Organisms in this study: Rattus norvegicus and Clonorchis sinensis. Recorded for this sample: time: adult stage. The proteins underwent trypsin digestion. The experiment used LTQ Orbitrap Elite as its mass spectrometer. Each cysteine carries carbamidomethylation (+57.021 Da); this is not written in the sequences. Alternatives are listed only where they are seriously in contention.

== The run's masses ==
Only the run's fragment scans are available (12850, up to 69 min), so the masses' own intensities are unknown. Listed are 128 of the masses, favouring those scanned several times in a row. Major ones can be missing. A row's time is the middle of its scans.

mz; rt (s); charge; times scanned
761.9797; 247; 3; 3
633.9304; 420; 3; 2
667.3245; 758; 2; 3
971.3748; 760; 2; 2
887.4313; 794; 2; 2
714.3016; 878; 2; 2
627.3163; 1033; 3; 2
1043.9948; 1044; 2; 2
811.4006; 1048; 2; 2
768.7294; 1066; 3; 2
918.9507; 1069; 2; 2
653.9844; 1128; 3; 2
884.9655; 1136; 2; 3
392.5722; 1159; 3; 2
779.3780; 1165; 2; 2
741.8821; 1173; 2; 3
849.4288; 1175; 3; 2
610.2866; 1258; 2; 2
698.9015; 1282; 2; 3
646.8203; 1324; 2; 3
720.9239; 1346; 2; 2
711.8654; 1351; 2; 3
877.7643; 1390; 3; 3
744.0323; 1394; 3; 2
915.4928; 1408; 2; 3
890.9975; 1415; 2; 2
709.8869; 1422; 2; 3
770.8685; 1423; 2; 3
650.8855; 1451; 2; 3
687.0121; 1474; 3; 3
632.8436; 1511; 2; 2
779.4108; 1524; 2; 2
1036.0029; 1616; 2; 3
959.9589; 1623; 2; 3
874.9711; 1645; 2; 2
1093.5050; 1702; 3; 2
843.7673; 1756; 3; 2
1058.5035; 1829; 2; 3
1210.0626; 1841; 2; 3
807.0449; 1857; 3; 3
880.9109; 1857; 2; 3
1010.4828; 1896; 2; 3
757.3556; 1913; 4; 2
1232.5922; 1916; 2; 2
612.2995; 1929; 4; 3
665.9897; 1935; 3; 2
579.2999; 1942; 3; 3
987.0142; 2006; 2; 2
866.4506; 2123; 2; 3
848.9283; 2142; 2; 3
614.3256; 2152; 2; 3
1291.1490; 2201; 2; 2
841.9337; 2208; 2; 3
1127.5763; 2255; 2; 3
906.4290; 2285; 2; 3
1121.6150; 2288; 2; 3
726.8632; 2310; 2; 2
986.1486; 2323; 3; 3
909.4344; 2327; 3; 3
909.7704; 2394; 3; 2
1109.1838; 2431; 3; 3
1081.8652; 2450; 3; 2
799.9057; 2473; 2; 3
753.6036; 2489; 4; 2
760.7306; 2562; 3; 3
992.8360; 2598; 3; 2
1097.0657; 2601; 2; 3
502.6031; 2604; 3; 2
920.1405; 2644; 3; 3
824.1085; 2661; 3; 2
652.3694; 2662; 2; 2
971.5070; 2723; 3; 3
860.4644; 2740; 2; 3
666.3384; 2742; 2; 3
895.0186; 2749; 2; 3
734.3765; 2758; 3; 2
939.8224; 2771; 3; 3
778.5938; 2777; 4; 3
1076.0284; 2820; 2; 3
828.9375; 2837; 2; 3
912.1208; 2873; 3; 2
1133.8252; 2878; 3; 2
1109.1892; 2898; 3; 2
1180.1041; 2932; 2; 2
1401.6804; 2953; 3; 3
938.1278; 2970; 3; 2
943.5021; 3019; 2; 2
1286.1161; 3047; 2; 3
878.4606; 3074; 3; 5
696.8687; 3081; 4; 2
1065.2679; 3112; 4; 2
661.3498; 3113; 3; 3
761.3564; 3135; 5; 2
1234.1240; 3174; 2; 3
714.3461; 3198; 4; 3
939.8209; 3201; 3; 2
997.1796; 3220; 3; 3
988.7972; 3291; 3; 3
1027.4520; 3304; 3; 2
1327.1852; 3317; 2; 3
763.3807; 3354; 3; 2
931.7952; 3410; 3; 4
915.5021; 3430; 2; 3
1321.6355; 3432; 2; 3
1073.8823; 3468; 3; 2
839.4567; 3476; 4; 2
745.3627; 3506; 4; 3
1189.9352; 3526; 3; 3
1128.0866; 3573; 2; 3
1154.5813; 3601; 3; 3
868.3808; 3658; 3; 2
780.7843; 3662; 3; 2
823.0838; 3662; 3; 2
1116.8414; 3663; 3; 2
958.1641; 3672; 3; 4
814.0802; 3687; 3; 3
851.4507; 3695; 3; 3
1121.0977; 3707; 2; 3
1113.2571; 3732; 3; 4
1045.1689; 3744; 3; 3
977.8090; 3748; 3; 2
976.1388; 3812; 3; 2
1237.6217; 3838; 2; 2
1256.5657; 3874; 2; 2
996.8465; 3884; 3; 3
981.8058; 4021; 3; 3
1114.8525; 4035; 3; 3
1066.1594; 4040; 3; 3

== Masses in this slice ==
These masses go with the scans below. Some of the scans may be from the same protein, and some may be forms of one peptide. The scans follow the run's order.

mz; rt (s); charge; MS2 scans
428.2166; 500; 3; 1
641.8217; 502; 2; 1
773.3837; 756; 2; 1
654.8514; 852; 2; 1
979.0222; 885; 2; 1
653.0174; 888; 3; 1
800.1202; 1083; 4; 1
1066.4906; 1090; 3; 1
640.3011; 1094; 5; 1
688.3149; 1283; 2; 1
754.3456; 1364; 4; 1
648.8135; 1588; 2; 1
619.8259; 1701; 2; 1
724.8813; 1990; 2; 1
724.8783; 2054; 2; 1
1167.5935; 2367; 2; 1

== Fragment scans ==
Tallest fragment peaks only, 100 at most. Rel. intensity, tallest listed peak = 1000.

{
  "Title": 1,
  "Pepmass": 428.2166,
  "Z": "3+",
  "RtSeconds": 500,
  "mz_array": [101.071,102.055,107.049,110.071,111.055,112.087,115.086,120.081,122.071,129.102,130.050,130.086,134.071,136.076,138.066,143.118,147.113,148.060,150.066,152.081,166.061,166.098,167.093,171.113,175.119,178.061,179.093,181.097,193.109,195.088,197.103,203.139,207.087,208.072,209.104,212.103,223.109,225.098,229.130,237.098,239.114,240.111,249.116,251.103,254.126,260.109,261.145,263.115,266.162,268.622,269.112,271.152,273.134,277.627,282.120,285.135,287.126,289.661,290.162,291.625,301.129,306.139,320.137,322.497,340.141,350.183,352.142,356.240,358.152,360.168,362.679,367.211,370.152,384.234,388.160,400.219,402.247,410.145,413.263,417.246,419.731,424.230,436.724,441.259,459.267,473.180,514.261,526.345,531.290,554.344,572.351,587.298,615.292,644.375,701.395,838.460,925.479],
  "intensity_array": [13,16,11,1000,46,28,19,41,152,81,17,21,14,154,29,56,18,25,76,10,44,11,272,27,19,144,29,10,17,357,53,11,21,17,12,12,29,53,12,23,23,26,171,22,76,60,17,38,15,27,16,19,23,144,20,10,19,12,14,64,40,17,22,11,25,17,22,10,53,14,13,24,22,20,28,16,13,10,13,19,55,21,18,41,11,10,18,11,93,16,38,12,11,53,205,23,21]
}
Annotation:
ion	m/z
y(1) +E	148.060
y(2) +L	261.145
y(3) +R	417.246
y(4) +N	531.290
y(5) +L	644.375
y(6) +G	701.395
y(7) +H	838.460
y(7)^2+	419.731
y(8) +S	925.479
b(2) +GH	195.088
b(3) +Y	358.152
b(5)^2+ +SH	291.625
b(6)^2+ +G	320.137
y(1)-18	130.050
y(3)-17	400.219
y(4)-17	514.261
b(3)-18	340.141
a(2)	167.093
GL-28 internal	143.118
GL internal	171.113
SH-28 internal	197.103
SH-18 internal	207.087
YS-28 internal	223.109
SH internal	225.098
YS internal	251.103
NR internal	271.152
HY-28 internal	273.134
SHG internal	282.120
HY internal	301.129
HYS-18 internal	370.152
LNR internal	384.234
HYS internal	388.160
GLNR internal	441.259
imm(E)	102.055
imm(H)	110.071
imm(R-17)	112.087
imm(Y)	136.076
Call: GHYSHGLNRLE
Confidence: 0.99
Runners-up: none

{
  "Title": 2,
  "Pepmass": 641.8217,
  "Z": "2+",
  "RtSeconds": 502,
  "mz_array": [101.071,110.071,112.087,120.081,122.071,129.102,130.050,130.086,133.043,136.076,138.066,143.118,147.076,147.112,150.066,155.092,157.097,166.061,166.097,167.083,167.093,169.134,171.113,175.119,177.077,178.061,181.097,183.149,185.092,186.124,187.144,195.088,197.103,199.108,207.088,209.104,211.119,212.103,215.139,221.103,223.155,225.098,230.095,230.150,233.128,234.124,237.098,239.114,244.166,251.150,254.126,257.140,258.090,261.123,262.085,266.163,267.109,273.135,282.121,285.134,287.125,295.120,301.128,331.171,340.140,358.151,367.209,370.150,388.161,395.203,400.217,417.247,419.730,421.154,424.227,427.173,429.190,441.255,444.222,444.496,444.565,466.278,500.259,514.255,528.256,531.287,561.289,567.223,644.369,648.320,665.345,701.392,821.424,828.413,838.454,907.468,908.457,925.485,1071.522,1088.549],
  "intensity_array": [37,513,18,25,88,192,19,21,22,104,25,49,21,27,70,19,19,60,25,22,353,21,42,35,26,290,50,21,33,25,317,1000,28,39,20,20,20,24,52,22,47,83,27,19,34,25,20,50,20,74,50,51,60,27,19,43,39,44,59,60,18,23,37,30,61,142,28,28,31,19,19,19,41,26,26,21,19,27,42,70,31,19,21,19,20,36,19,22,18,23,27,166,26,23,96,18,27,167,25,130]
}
Same neutral mass as scan 1, in a different charge state and at about the same time. Shared peaks include that scan's b(3), y(3), y(4), y(5), y(6), y(7), y(7)^2+ and y(8).
Annotation:
ion	m/z
y(3) +RLE	417.247
y(4) +N	531.287
y(5) +L	644.369
y(6) +G	701.392
y(7) +H	838.454
y(7)^2+	419.730
y(8) +S	925.485
y(9) +Y	1088.549
b(2) +GH	195.088
b(3) +Y	358.151
y(1)-18	130.050
y(3)-17	400.217
y(7)-17	821.424
y(8)-18	907.468
y(8)-17	908.457
y(9)-17	1071.522
b(2)-18	177.077
b(3)-18	340.140
b(4)-18	427.173
a(2)	167.093
GL-28 internal	143.118
GL internal	171.113
SH-28 internal	197.103
SH-18 internal	207.088
SH internal	225.098
HY-28 internal	273.135
SHG internal	282.121
HY internal	301.128
HYS-18 internal	370.150
HYS internal	388.161
SHGL internal	395.203
GLNR internal	441.255
imm(H)	110.071
imm(R-17)	112.087
imm(Y)	136.076
Call: GHYSHGLNRLE
Confidence: 0.99
Runners-up: none

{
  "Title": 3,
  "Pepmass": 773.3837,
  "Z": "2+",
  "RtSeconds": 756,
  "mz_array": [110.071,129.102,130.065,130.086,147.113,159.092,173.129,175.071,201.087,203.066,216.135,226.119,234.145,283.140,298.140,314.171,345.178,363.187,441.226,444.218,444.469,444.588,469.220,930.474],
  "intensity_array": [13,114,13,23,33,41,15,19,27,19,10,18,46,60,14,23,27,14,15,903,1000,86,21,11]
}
Annotation:
ion	m/z
y(1) +K	147.113
y(2) +S	234.145
y(3) +E	363.187
y(8)	930.474
b(2) +DS	203.066
y(1)-18	129.102
y(1)-17	130.086
y(2)-18	216.135
y(3)-18	345.178
b(3)-18	298.140
a(2)	175.071
imm(W)	159.092
Call: DSIGDKPGQWVESK
Confidence: 0.90
Runners-up: none

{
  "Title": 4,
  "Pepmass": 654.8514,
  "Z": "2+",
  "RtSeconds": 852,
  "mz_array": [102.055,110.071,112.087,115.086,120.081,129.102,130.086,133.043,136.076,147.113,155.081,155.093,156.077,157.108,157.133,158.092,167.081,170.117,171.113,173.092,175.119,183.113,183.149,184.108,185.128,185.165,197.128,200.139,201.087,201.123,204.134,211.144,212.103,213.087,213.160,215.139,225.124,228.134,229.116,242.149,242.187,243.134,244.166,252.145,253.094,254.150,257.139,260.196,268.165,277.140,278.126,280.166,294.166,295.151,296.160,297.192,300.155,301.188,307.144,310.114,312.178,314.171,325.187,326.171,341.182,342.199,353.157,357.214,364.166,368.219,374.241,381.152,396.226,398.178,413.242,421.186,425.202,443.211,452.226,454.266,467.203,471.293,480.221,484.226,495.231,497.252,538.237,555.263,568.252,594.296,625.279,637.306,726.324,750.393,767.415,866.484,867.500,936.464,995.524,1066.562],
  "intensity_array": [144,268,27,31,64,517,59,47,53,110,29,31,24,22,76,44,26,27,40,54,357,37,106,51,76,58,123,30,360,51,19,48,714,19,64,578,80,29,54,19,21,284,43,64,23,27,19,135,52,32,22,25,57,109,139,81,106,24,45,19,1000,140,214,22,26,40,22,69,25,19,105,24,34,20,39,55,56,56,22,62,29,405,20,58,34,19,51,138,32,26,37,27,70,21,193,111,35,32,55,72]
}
Annotation:
ion	m/z
y(1) +R	175.119
y(2) +H	312.178
y(4) +GD	484.226
y(5) +A	555.263
y(7) +LV	767.415
y(8) +V	866.484
y(9) +E	995.524
y(10) +A	1066.562
b(2) +EL	243.134
b(3) +A	314.171
b(4) +E	443.211
y(1)-18	157.108
y(1)-17	158.092
y(2)-18	294.166
y(2)-17	295.151
y(4)-17	467.203
y(5)-17	538.237
y(6)-17	637.306
y(7)-17	750.393
b(2)-18	225.124
b(3)-18	296.160
b(4)-18	425.202
a(1)	102.055
a(2)	215.139
LA-28 internal	157.133
VA internal	171.113
AE-28 internal	173.092
LA internal	185.128
VL-28 internal	185.165
AE internal	201.087
EV-28 internal	201.123
VL internal	213.160
VAG internal	228.134
EV internal	229.116
DH internal	253.094
AEV internal	300.155
GDH internal	310.114
EVL internal	342.199
AGDH internal	381.152
LAEV internal	413.242
imm(H)	110.071
imm(R-17)	112.087
Call: ELAEVLVAGDHR
Confidence: 0.99
Runners-up: none

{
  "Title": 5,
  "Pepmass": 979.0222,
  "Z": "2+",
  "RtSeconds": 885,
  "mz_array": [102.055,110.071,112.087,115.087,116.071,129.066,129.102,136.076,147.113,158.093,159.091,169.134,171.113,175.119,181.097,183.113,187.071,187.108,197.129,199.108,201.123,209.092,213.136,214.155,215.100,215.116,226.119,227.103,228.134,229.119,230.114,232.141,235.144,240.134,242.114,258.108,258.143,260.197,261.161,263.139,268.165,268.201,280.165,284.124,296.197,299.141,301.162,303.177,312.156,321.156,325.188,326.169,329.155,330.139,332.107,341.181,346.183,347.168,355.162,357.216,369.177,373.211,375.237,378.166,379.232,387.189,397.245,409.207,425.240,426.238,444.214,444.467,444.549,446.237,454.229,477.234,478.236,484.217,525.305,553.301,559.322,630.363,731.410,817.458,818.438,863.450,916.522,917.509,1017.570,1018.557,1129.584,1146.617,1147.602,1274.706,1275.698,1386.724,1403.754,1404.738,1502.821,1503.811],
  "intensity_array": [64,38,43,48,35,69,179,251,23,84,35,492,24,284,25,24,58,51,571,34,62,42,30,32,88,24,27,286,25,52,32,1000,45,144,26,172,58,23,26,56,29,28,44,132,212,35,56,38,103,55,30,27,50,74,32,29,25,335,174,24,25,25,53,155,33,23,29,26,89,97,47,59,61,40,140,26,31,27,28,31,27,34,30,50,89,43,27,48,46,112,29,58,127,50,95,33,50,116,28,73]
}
Annotation:
ion	m/z
y(1) +R	175.119
y(2) +G	232.141
y(3) +N[Deamidated]	347.168
y(4) +V	446.237
y(5) +L	559.322
y(6) +A	630.363
y(7) +T	731.410
y(8) +S	818.438
y(9) +V	917.509
y(10) +T	1018.557
y(11) +E	1147.602
y(12) +K	1275.698
y(13) +E	1404.738
y(14) +V	1503.811
b(2) +AG	129.066
b(3) +E	258.108
b(4) +P	355.162
b(5) +V	454.229
b(6) +V	553.301
b(17)^2+	863.450
y(1)-17	158.093
y(2)-17	215.116
y(3)-18	329.155
y(3)-17	330.139
y(11)-18	1129.584
y(13)-18	1386.724
a(3)	230.114
a(5)	426.238
a(6)	525.305
GEP internal	284.124
PVV internal	296.197
EPV internal	326.169
VEK internal	357.216
EKE-18 internal	369.177
STAL internal	373.211
EKE internal	387.189
EPVV internal	425.240
imm(E)	102.055
imm(R-17)	112.087
Call: AGEPVVEKETVSTALVN[Deamidated]GR
Confidence: 0.99
Runners-up: none

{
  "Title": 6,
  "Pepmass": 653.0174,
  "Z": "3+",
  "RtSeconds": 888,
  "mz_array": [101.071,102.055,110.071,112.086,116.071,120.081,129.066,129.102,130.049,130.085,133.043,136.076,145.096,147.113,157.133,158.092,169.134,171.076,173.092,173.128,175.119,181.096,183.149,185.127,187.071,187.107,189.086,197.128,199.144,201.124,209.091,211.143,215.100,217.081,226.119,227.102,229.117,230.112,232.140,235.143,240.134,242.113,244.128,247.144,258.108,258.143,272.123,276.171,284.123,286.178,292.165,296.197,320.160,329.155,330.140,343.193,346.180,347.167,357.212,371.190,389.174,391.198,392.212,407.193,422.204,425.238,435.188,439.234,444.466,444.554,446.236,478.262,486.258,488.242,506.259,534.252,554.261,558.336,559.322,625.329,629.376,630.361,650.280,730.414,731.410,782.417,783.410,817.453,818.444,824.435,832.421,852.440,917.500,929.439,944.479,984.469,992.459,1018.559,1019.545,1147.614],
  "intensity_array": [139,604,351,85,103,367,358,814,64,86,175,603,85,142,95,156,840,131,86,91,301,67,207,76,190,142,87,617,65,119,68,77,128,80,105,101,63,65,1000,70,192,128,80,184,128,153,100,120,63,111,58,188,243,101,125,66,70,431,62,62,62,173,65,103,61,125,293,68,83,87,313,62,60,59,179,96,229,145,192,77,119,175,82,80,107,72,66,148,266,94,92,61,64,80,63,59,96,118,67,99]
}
The same neutral mass as scan 5, in a different charge state and at about the same time. Recurring here: that scan's y(4), y(5), y(6), y(7), y(8), y(9), y(10) and y(11).
Annotation:
ion	m/z
y(1) +R	175.119
y(2) +G	232.140
y(3) +N[Deamidated]	347.167
y(4) +V	446.236
y(5) +L	559.322
y(6) +A	630.361
y(7) +T	731.410
y(8) +S	818.444
y(9) +V	917.500
y(10) +T	1018.559
y(11) +E	1147.614
b(2) +AG	129.066
b(3) +E	258.108
y(1)-17	158.092
y(3)-18	329.155
y(3)-17	330.140
a(2)	101.071
a(3)	230.112
VN[Deamidated]G internal	272.123
GEP internal	284.123
TAL internal	286.178
PVV internal	296.197
VEK internal	357.212
EPVV internal	425.238
VEKE internal	486.258
imm(E)	102.055
imm(R-17)	112.086
Call: AGEPVVEKETVSTALVN[Deamidated]GR
Confidence: 0.99
Runners-up: none

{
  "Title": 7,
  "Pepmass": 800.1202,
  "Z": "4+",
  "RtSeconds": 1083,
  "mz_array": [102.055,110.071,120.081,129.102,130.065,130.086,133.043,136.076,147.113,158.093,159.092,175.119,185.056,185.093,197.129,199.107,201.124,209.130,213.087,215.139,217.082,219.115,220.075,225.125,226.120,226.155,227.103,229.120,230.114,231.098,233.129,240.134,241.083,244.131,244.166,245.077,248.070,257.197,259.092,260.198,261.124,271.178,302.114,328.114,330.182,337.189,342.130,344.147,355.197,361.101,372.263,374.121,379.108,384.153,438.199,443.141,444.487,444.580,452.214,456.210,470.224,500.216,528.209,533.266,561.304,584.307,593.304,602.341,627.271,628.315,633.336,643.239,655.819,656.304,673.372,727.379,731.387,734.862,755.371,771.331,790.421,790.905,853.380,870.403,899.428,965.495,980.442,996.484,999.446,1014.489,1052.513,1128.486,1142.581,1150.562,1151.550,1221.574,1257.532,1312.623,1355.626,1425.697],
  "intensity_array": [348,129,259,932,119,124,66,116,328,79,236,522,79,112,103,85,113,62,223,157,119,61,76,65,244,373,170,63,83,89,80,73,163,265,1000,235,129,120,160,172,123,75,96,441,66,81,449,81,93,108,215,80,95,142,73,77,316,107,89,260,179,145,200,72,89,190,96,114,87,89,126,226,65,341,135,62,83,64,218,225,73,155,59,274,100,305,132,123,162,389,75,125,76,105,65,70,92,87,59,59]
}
Annotation:
ion	m/z
y(1) +K	147.113
y(2) +P	244.166
y(3) +K	372.263
y(5) +WD	673.372
y(5)^2+	337.189
y(5)^3+	225.125
y(8) +PED	1014.489
y(9) +K	1142.581
y(13)^3+	533.266
b(2) +KP	226.155
b(3) +E	355.197
b(4) +D	470.224
b(5) +W	656.304
b(6) +V	755.371
b(7) +D	870.403
b(8) +E	999.446
b(8)^2+	500.216
b(9) +E	1128.486
b(10) +E	1257.532
y(1)-18	129.102
y(1)-17	130.086
y(7)-18	899.428
y(8)-18	996.484
y(22)-18^2+	1355.626
b(2)-17	209.130
b(4)-18	452.214
b(4)-17^2+	227.103
b(7)-17	853.380
a(6)	727.379
DDP internal	328.114
PED internal	342.130
VDE internal	344.147
DEE internal	374.121
DDPD internal	443.141
PDDK internal	456.210
PEDW internal	528.209
PDDKK internal	584.307
PEDWD internal	643.239
PEDWDK internal	771.331
imm(E)	102.055
imm(W)	159.092
Call: KPEDWVDEEEIDDPDDKKPEDWDKPK
Confidence: 0.99
Runners-up: none

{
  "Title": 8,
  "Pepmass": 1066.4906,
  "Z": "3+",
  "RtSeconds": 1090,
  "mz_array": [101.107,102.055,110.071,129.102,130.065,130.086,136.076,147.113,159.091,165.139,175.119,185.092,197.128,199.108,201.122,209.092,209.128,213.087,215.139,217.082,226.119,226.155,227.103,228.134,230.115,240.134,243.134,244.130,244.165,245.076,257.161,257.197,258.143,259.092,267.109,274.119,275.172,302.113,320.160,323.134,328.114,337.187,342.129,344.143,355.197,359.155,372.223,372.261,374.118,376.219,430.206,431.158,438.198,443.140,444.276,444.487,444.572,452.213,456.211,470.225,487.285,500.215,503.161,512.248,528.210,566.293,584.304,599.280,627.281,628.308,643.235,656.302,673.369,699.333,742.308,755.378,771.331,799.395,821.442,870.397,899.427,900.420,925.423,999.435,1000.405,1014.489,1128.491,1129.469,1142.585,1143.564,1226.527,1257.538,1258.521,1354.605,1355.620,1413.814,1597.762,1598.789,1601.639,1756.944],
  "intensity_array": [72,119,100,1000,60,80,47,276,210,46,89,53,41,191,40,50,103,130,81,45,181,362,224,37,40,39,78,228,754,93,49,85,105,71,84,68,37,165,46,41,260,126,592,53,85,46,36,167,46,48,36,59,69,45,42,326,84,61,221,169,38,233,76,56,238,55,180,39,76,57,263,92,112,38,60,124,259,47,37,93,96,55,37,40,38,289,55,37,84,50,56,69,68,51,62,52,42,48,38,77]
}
The same neutral mass as scan 7, in a different charge state and at about the same time. Shared peaks include scan 7's b(10), y(1), y(2), y(3), y(5), y(5)^2+, y(8) and y(9).
Annotation:
ion	m/z
y(1) +K	147.113
y(2) +P	244.165
y(3) +K	372.261
y(4) +D	487.285
y(5) +W	673.369
y(5)^2+	337.187
y(8) +PED	1014.489
y(9) +K	1142.585
y(13)^2+	799.395
b(2) +KP	226.155
b(3) +E	355.197
b(4) +D	470.225
b(5) +W	656.302
b(6) +V	755.378
b(7) +D	870.397
b(8) +E	999.435
b(9) +E	1128.491
b(10) +E	1257.538
y(1)-18	129.102
y(1)-17	130.086
y(7)-18	899.427
y(7)-17	900.420
y(22)-18^2+	1355.620
b(2)-17	209.128
b(4)-18	452.213
b(4)-17^2+	227.103
a(1)	101.107
a(5)	628.308
DDP internal	328.114
PED internal	342.129
VDE internal	344.143
DDK internal	359.155
DKK internal	372.223
DEE internal	374.118
WDK internal	430.206
EDW internal	431.158
DDPD internal	443.140
PDDK internal	456.211
DEEE internal	503.161
PEDW internal	528.210
PDDKK internal	584.304
PEDWV internal	627.281
PEDWD internal	643.235
PEDWVD internal	742.308
PEDWDK internal	771.331
imm(E)	102.055
imm(W)	159.091
Call: KPEDWVDEEEIDDPDDKKPEDWDKPK
Confidence: 0.99
Runners-up: none

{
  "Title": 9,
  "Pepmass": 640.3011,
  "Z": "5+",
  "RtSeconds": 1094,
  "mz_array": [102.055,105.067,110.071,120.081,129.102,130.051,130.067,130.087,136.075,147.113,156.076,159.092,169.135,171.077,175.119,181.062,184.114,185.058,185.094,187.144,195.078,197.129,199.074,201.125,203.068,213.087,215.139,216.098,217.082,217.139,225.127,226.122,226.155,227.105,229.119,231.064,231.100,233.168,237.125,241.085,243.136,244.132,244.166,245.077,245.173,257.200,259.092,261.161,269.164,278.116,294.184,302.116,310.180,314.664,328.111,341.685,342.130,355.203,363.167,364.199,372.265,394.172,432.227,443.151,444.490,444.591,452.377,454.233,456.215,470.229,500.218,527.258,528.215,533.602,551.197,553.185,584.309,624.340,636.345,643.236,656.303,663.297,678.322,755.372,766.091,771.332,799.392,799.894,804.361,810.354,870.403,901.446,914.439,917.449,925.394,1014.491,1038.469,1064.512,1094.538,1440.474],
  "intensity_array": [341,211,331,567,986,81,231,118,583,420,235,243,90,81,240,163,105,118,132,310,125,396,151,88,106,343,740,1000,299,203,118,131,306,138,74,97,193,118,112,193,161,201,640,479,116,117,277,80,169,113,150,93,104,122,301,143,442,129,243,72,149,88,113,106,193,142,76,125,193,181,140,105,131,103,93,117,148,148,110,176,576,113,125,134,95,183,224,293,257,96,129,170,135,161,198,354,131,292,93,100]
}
The same neutral mass as scan 7, at another charge and at about the same time. The peaks in common include scan 7's b(6), b(7), b(8)^2+, y(1), y(2), y(3), y(5)^3+ and y(8).
Annotation:
ion	m/z
y(1) +K	147.113
y(2) +P	244.166
y(3) +K	372.265
y(5)^3+ +WD	225.127
y(7) +ED	917.449
y(8) +P	1014.491
y(13)^2+	799.392
y(15)^2+ +DD	914.439
b(2) +KP	226.155
b(3) +E	355.203
b(4) +D	470.229
b(5) +W	656.303
b(6) +V	755.372
b(7) +D	870.403
b(8)^2+ +E	500.218
y(1)-18	129.102
y(1)-17	130.087
b(2)-17^2+	105.067
b(4)-17^2+	227.105
PED internal	342.130
WDKP internal	527.258
PEDWD internal	643.236
PEDWDK internal	771.332
imm(E)	102.055
imm(W)	159.092
y(13)^2+ 13C	799.894
Call: KPEDWVDEEEIDDPDDKKPEDWDKPK
Confidence: 0.99
Runners-up: none

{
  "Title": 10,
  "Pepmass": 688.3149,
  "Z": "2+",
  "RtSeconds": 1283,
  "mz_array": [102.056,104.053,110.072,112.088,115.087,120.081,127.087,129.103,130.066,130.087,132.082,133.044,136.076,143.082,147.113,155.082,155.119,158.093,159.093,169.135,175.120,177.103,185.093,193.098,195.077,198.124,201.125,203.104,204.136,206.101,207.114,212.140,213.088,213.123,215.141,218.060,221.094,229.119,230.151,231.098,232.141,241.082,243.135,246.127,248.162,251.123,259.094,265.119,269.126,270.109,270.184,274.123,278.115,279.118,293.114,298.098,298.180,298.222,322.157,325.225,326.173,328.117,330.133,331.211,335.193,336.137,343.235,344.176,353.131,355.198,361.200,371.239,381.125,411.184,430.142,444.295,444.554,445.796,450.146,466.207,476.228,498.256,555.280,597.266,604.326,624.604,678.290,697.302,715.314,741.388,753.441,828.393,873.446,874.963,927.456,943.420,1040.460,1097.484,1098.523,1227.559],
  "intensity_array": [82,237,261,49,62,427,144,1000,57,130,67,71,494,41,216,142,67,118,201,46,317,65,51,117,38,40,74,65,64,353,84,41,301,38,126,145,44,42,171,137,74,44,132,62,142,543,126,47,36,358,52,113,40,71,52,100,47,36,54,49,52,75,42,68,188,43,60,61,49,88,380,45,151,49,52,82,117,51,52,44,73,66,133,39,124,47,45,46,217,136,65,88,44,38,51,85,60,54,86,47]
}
Annotation:
ion	m/z
y(1) +K	147.113
y(2) +T	248.162
y(3) +S	335.193
y(4) +Y	498.256
y(5) +G	555.280
y(6) +C	715.314
y(7) +I	828.393
y(8) +D	943.420
y(9) +P	1040.460
y(10) +G	1097.484
b(2) +MF	279.118
b(3) +G	336.137
y(1)-18	129.103
y(1)-17	130.087
y(2)-18	230.151
y(6)-18	697.302
y(11)-17	1227.559
a(2)	251.123
GPD internal	270.109
PDI internal	326.173
CGY internal	381.125
imm(M)	104.053
imm(F)	120.081
imm(C(cam))	133.044
imm(Y)	136.076
Call: MFGPDICGYSTK
Confidence: 0.99
Runners-up: none

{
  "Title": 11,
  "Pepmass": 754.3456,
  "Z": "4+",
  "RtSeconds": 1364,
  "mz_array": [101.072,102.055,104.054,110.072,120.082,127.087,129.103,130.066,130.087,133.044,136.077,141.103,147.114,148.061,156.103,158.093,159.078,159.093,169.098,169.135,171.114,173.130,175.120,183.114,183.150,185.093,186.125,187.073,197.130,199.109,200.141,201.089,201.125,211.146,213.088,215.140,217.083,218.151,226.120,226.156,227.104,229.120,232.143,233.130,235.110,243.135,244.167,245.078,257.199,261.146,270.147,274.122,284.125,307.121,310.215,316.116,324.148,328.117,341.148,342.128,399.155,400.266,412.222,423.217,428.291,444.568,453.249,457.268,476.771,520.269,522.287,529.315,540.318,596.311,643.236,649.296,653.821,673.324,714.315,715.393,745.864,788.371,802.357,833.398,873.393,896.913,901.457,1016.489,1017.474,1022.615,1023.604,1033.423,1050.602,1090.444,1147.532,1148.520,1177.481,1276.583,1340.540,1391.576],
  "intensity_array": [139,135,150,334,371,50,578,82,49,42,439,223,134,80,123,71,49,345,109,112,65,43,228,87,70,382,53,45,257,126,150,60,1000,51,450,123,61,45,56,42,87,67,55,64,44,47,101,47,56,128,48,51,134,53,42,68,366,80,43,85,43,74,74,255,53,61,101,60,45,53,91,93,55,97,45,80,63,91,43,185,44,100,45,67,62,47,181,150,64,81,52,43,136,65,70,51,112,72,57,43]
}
Annotation:
ion	m/z
y(1) +K	147.114
y(2) +P	244.167
y(3) +R	400.266
y(4) +E	529.315
y(5) +W	715.393
y(7) +GE	901.457
y(8) +D	1016.489
y(9) +M	1147.532
y(10) +E	1276.583
y(11) +D	1391.576
b(2) +DI	229.120
y(1)-18	129.103
y(1)-17	130.087
y(2)-18	226.156
a(2)	201.125
PDA internal	284.125
DPD internal	328.117
DPDA internal	399.155
PDAK internal	412.222
PDAKK internal	540.318
PEDWD internal	643.236
imm(E)	102.055
imm(M)	104.054
imm(W)	159.093
Call: DIPDPDAKKPEDWDDEMDGEWERPK with an M+1 precursor
Confidence: 0.90
Runners-up: none

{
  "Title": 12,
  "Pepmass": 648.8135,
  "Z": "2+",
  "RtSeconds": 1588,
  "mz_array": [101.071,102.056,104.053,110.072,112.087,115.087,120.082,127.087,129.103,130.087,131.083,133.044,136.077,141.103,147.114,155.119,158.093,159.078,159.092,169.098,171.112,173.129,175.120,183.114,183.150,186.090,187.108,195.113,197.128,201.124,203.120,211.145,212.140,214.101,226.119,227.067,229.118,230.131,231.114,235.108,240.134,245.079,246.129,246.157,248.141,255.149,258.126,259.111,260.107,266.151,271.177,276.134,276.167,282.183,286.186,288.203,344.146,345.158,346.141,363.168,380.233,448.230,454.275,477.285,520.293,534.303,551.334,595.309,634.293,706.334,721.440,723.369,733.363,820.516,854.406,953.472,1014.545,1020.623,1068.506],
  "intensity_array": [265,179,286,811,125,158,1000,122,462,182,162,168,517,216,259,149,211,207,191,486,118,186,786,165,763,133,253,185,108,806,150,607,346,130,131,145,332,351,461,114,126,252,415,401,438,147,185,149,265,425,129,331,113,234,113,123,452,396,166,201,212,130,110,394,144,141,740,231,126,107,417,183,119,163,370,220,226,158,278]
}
Annotation:
ion	m/z
y(1) +R	175.120
y(2) +I	288.203
y(3) +C	448.230
y(4) +F	595.309
y(5) +Q	723.369
y(6) +M	854.406
y(7) +V	953.472
y(8) +D	1068.506
b(2) +VE	229.118
b(3) +D	344.146
y(1)-17	158.093
y(2)-17	271.177
y(5)-17	706.334
a(2)	201.124
imm(Q)	101.071
imm(E)	102.056
imm(M)	104.053
imm(R-17)	112.087
imm(F)	120.082
imm(C(cam))	133.044
Call: VEDVMQFCIR
Confidence: 0.99
Runners-up: none

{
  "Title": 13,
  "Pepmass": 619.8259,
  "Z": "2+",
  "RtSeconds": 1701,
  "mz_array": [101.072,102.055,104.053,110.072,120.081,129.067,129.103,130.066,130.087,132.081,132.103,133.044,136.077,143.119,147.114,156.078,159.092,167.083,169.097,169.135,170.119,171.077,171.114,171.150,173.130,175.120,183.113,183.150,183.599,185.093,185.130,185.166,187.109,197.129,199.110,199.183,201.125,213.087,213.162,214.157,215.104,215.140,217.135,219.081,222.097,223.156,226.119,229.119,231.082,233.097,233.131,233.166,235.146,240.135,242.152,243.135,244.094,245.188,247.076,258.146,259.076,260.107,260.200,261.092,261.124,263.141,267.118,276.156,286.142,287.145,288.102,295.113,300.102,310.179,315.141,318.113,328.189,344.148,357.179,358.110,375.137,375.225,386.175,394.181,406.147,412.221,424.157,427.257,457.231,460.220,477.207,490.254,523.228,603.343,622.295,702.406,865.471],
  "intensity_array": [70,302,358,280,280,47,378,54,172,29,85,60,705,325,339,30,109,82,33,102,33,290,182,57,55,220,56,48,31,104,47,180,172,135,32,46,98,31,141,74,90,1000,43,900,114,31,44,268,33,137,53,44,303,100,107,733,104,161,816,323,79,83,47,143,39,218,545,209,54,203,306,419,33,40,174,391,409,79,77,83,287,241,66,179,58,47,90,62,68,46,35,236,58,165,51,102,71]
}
Annotation:
ion	m/z
y(1) +K	147.114
y(2) +E	276.156
y(3) +V	375.225
y(4) +D	490.254
y(5) +L	603.343
y(6) +V	702.406
y(7) +Y	865.471
b(2) +LE	243.135
y(1)-18	129.103
y(1)-17	130.087
y(2)-18	258.146
a(2)	215.140
VLD internal	328.189
DVE internal	344.148
MYV internal	394.181
EMY-18 internal	406.147
EMY internal	424.157
VLDV internal	427.257
LDVE internal	457.231
EMYV internal	523.228
imm(E)	102.055
imm(M)	104.053
imm(Y)	136.077
Call: LEMYVLDVEK
Confidence: 0.99
Runners-up: none

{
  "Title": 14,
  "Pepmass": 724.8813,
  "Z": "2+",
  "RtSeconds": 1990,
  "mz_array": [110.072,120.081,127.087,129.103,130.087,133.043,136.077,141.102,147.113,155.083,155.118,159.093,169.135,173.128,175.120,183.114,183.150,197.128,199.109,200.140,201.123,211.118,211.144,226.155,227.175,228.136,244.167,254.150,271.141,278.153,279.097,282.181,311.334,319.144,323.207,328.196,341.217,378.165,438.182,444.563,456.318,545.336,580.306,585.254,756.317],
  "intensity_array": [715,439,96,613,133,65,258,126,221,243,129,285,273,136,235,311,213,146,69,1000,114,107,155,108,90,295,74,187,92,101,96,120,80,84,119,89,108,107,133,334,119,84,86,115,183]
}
Annotation:
ion	m/z
y(1) +K	147.113
y(2) +M	278.153
y(3) +C	438.182
y(4) +F	585.254
y(6) +GN	756.317
b(2) +NL	228.136
b(3) +L	341.217
y(1)-18	129.103
y(1)-17	130.087
b(3)-18	323.207
a(2)	200.140
GPV internal	254.150
VGN internal	271.141
imm(F)	120.081
imm(C(cam))	133.043
Call: NLLGPVVGNFCMK
Confidence: 0.99
Runners-up: none

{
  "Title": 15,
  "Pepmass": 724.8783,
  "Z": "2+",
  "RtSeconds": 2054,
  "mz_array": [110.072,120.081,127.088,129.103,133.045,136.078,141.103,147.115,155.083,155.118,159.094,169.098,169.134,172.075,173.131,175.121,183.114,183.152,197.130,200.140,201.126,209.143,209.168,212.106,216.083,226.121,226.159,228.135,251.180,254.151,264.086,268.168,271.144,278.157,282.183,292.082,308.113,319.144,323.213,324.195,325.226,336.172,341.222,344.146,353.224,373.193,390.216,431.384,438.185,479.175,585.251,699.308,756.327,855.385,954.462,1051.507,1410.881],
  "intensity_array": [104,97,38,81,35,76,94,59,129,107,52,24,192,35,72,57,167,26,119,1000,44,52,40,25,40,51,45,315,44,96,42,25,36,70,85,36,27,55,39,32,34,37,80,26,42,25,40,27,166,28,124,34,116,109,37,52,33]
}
The same precursor as scan 14. The peaks in common include that scan's b(2), b(3), y(1), y(2), y(3), y(4) and y(6).
Annotation:
ion	m/z
y(1) +K	147.115
y(2) +M	278.157
y(3) +C	438.185
y(4) +F	585.251
y(5) +N	699.308
y(6) +G	756.327
y(7) +V	855.385
y(8) +V	954.462
y(9) +P	1051.507
b(2) +NL	228.135
b(3) +L	341.222
y(1)-18	129.103
b(3)-18	323.213
b(3)-17	324.195
a(2)	200.140
GP-28 internal	127.088
GP internal	155.083
PV-28 internal	169.134
GN internal	172.075
PV internal	197.130
GPV internal	254.151
CM-28 internal	264.086
LGP internal	268.168
VGN internal	271.144
CM internal	292.082
GNF internal	319.144
GPVV internal	353.224
GNFC internal	479.175
imm(F)	120.081
imm(C(cam))	133.045
Call: NLLGPVVGNFCMK
Confidence: 0.99
Runners-up: none

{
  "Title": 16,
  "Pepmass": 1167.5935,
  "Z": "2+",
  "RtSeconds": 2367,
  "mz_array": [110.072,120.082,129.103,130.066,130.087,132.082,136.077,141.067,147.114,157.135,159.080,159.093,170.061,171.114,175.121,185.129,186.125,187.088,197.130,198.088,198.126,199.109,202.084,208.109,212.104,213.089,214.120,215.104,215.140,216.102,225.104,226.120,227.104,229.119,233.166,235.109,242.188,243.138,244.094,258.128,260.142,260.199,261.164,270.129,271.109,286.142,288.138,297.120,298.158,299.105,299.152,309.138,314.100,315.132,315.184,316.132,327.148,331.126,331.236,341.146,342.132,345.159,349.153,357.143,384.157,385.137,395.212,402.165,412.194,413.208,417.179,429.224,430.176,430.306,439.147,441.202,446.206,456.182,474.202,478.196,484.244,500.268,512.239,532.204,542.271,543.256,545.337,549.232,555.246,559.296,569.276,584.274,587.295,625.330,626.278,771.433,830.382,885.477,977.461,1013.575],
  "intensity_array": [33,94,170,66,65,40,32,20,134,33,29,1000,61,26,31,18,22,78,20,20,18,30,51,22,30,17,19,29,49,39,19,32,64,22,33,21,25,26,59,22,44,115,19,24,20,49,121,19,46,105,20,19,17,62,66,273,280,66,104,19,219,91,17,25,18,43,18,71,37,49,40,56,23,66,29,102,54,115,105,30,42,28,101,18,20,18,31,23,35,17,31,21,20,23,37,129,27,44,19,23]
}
Annotation:
ion	m/z
y(1) +K	147.114
y(2) +L	260.199
y(3) +A	331.236
y(4) +V	430.306
y(5) +D	545.337
y(7) +PE	771.433
y(8) +N	885.477
y(9) +K	1013.575
b(2) +GT	159.080
b(3) +W	345.159
b(4) +E	474.202
y(1)-18	129.103
y(1)-17	130.087
y(2)-18	242.188
b(2)-18	141.067
b(3)-18	327.148
b(5)-18	569.276
a(4)	446.206
AL-28 internal	157.135
VA internal	171.114
AL internal	185.129
PE-28 internal	199.109
SN internal	202.084
NP internal	212.104
DV internal	215.104
EL-28 internal	215.140
PE internal	227.104
LF-28 internal	233.166
FS internal	235.109
EL internal	243.138
NE internal	244.094
AW internal	258.128
TW-28 internal	260.142
LF internal	261.164
DVA internal	286.142
TW internal	288.138
NEA-18 internal	297.120
NEA internal	315.132
WK internal	315.184
WE internal	316.132
SNE internal	331.126
NPE internal	341.146
PED internal	342.132
FSN internal	349.153
SNEA internal	402.165
TWE internal	417.179
PEDV internal	441.202
FSNE internal	478.196
AWKN internal	500.268
PEDVA internal	512.239
imm(F)	120.082
imm(W)	159.093
Call: GTWELFSNEAWKNPEDVALK
Confidence: 0.99
Runners-up: none

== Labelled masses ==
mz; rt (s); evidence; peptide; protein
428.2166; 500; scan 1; GHYSHGLNRLE; Malate dehydrogenase, NAD-dependent (A0A8T1LYF9)
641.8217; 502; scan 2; GHYSHGLNRLE; Malate dehydrogenase, NAD-dependent (A0A8T1LYF9)
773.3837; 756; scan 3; DSIGDKPGQWVESK; Calreticulin (G7YWM1)
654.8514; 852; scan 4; ELAEVLVAGDHR; Malate dehydrogenase, NAD-dependent (A0A8T1LYF9)
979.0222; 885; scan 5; AGEPVVEKETVSTALVN[Deamidated]GR; Malate dehydrogenase, NAD-dependent (A0A8T1LYF9)
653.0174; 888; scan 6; AGEPVVEKETVSTALVN[Deamidated]GR; Malate dehydrogenase, NAD-dependent (A0A8T1LYF9)
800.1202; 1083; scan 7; KPEDWVDEEEIDDPDDKKPEDWDKPK; Calreticulin (G7YWM1)
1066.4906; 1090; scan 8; KPEDWVDEEEIDDPDDKKPEDWDKPK; Calreticulin (G7YWM1)
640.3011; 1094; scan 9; KPEDWVDEEEIDDPDDKKPEDWDKPK; Calreticulin (G7YWM1)
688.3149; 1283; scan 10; MFGPDICGYSTK; Calreticulin (G7YWM1)
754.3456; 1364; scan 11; DIPDPDAKKPEDWDDEMDGEWERPK with an M+1 precursor; Calreticulin (G7YWM1)
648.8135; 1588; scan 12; VEDVMQFCIR; Malate dehydrogenase, NAD-dependent (A0A8T1LYF9)
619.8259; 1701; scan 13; LEMYVLDVEK; Malate dehydrogenase, NAD-dependent (A0A8T1LYF9)
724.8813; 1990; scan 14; NLLGPVVGNFCMK; Malate dehydrogenase, NAD-dependent (A0A8T1LYF9)
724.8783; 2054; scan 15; NLLGPVVGNFCMK; Malate dehydrogenase, NAD-dependent (A0A8T1LYF9)
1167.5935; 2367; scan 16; GTWELFSNEAWKNPEDVALK; Calreticulin (G7YWM1)

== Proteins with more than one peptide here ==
- Scans 1, 2, 4, 5, 6, 12, 13, 14 and 15: 6 peptides of Malate dehydrogenase, NAD-dependent (CSKR_113444, A0A8T1LYF9). These scans cover residues 35-44, 58-88 and 94-125 of its 389 residues.
- Scans 3, 7, 8, 9, 10, 11 and 16: 5 peptides of Calreticulin (CLF_112574, G7YWM1). These scans cover residues 155-168, 176-195, 260-271 and 344-394 of its 543 residues.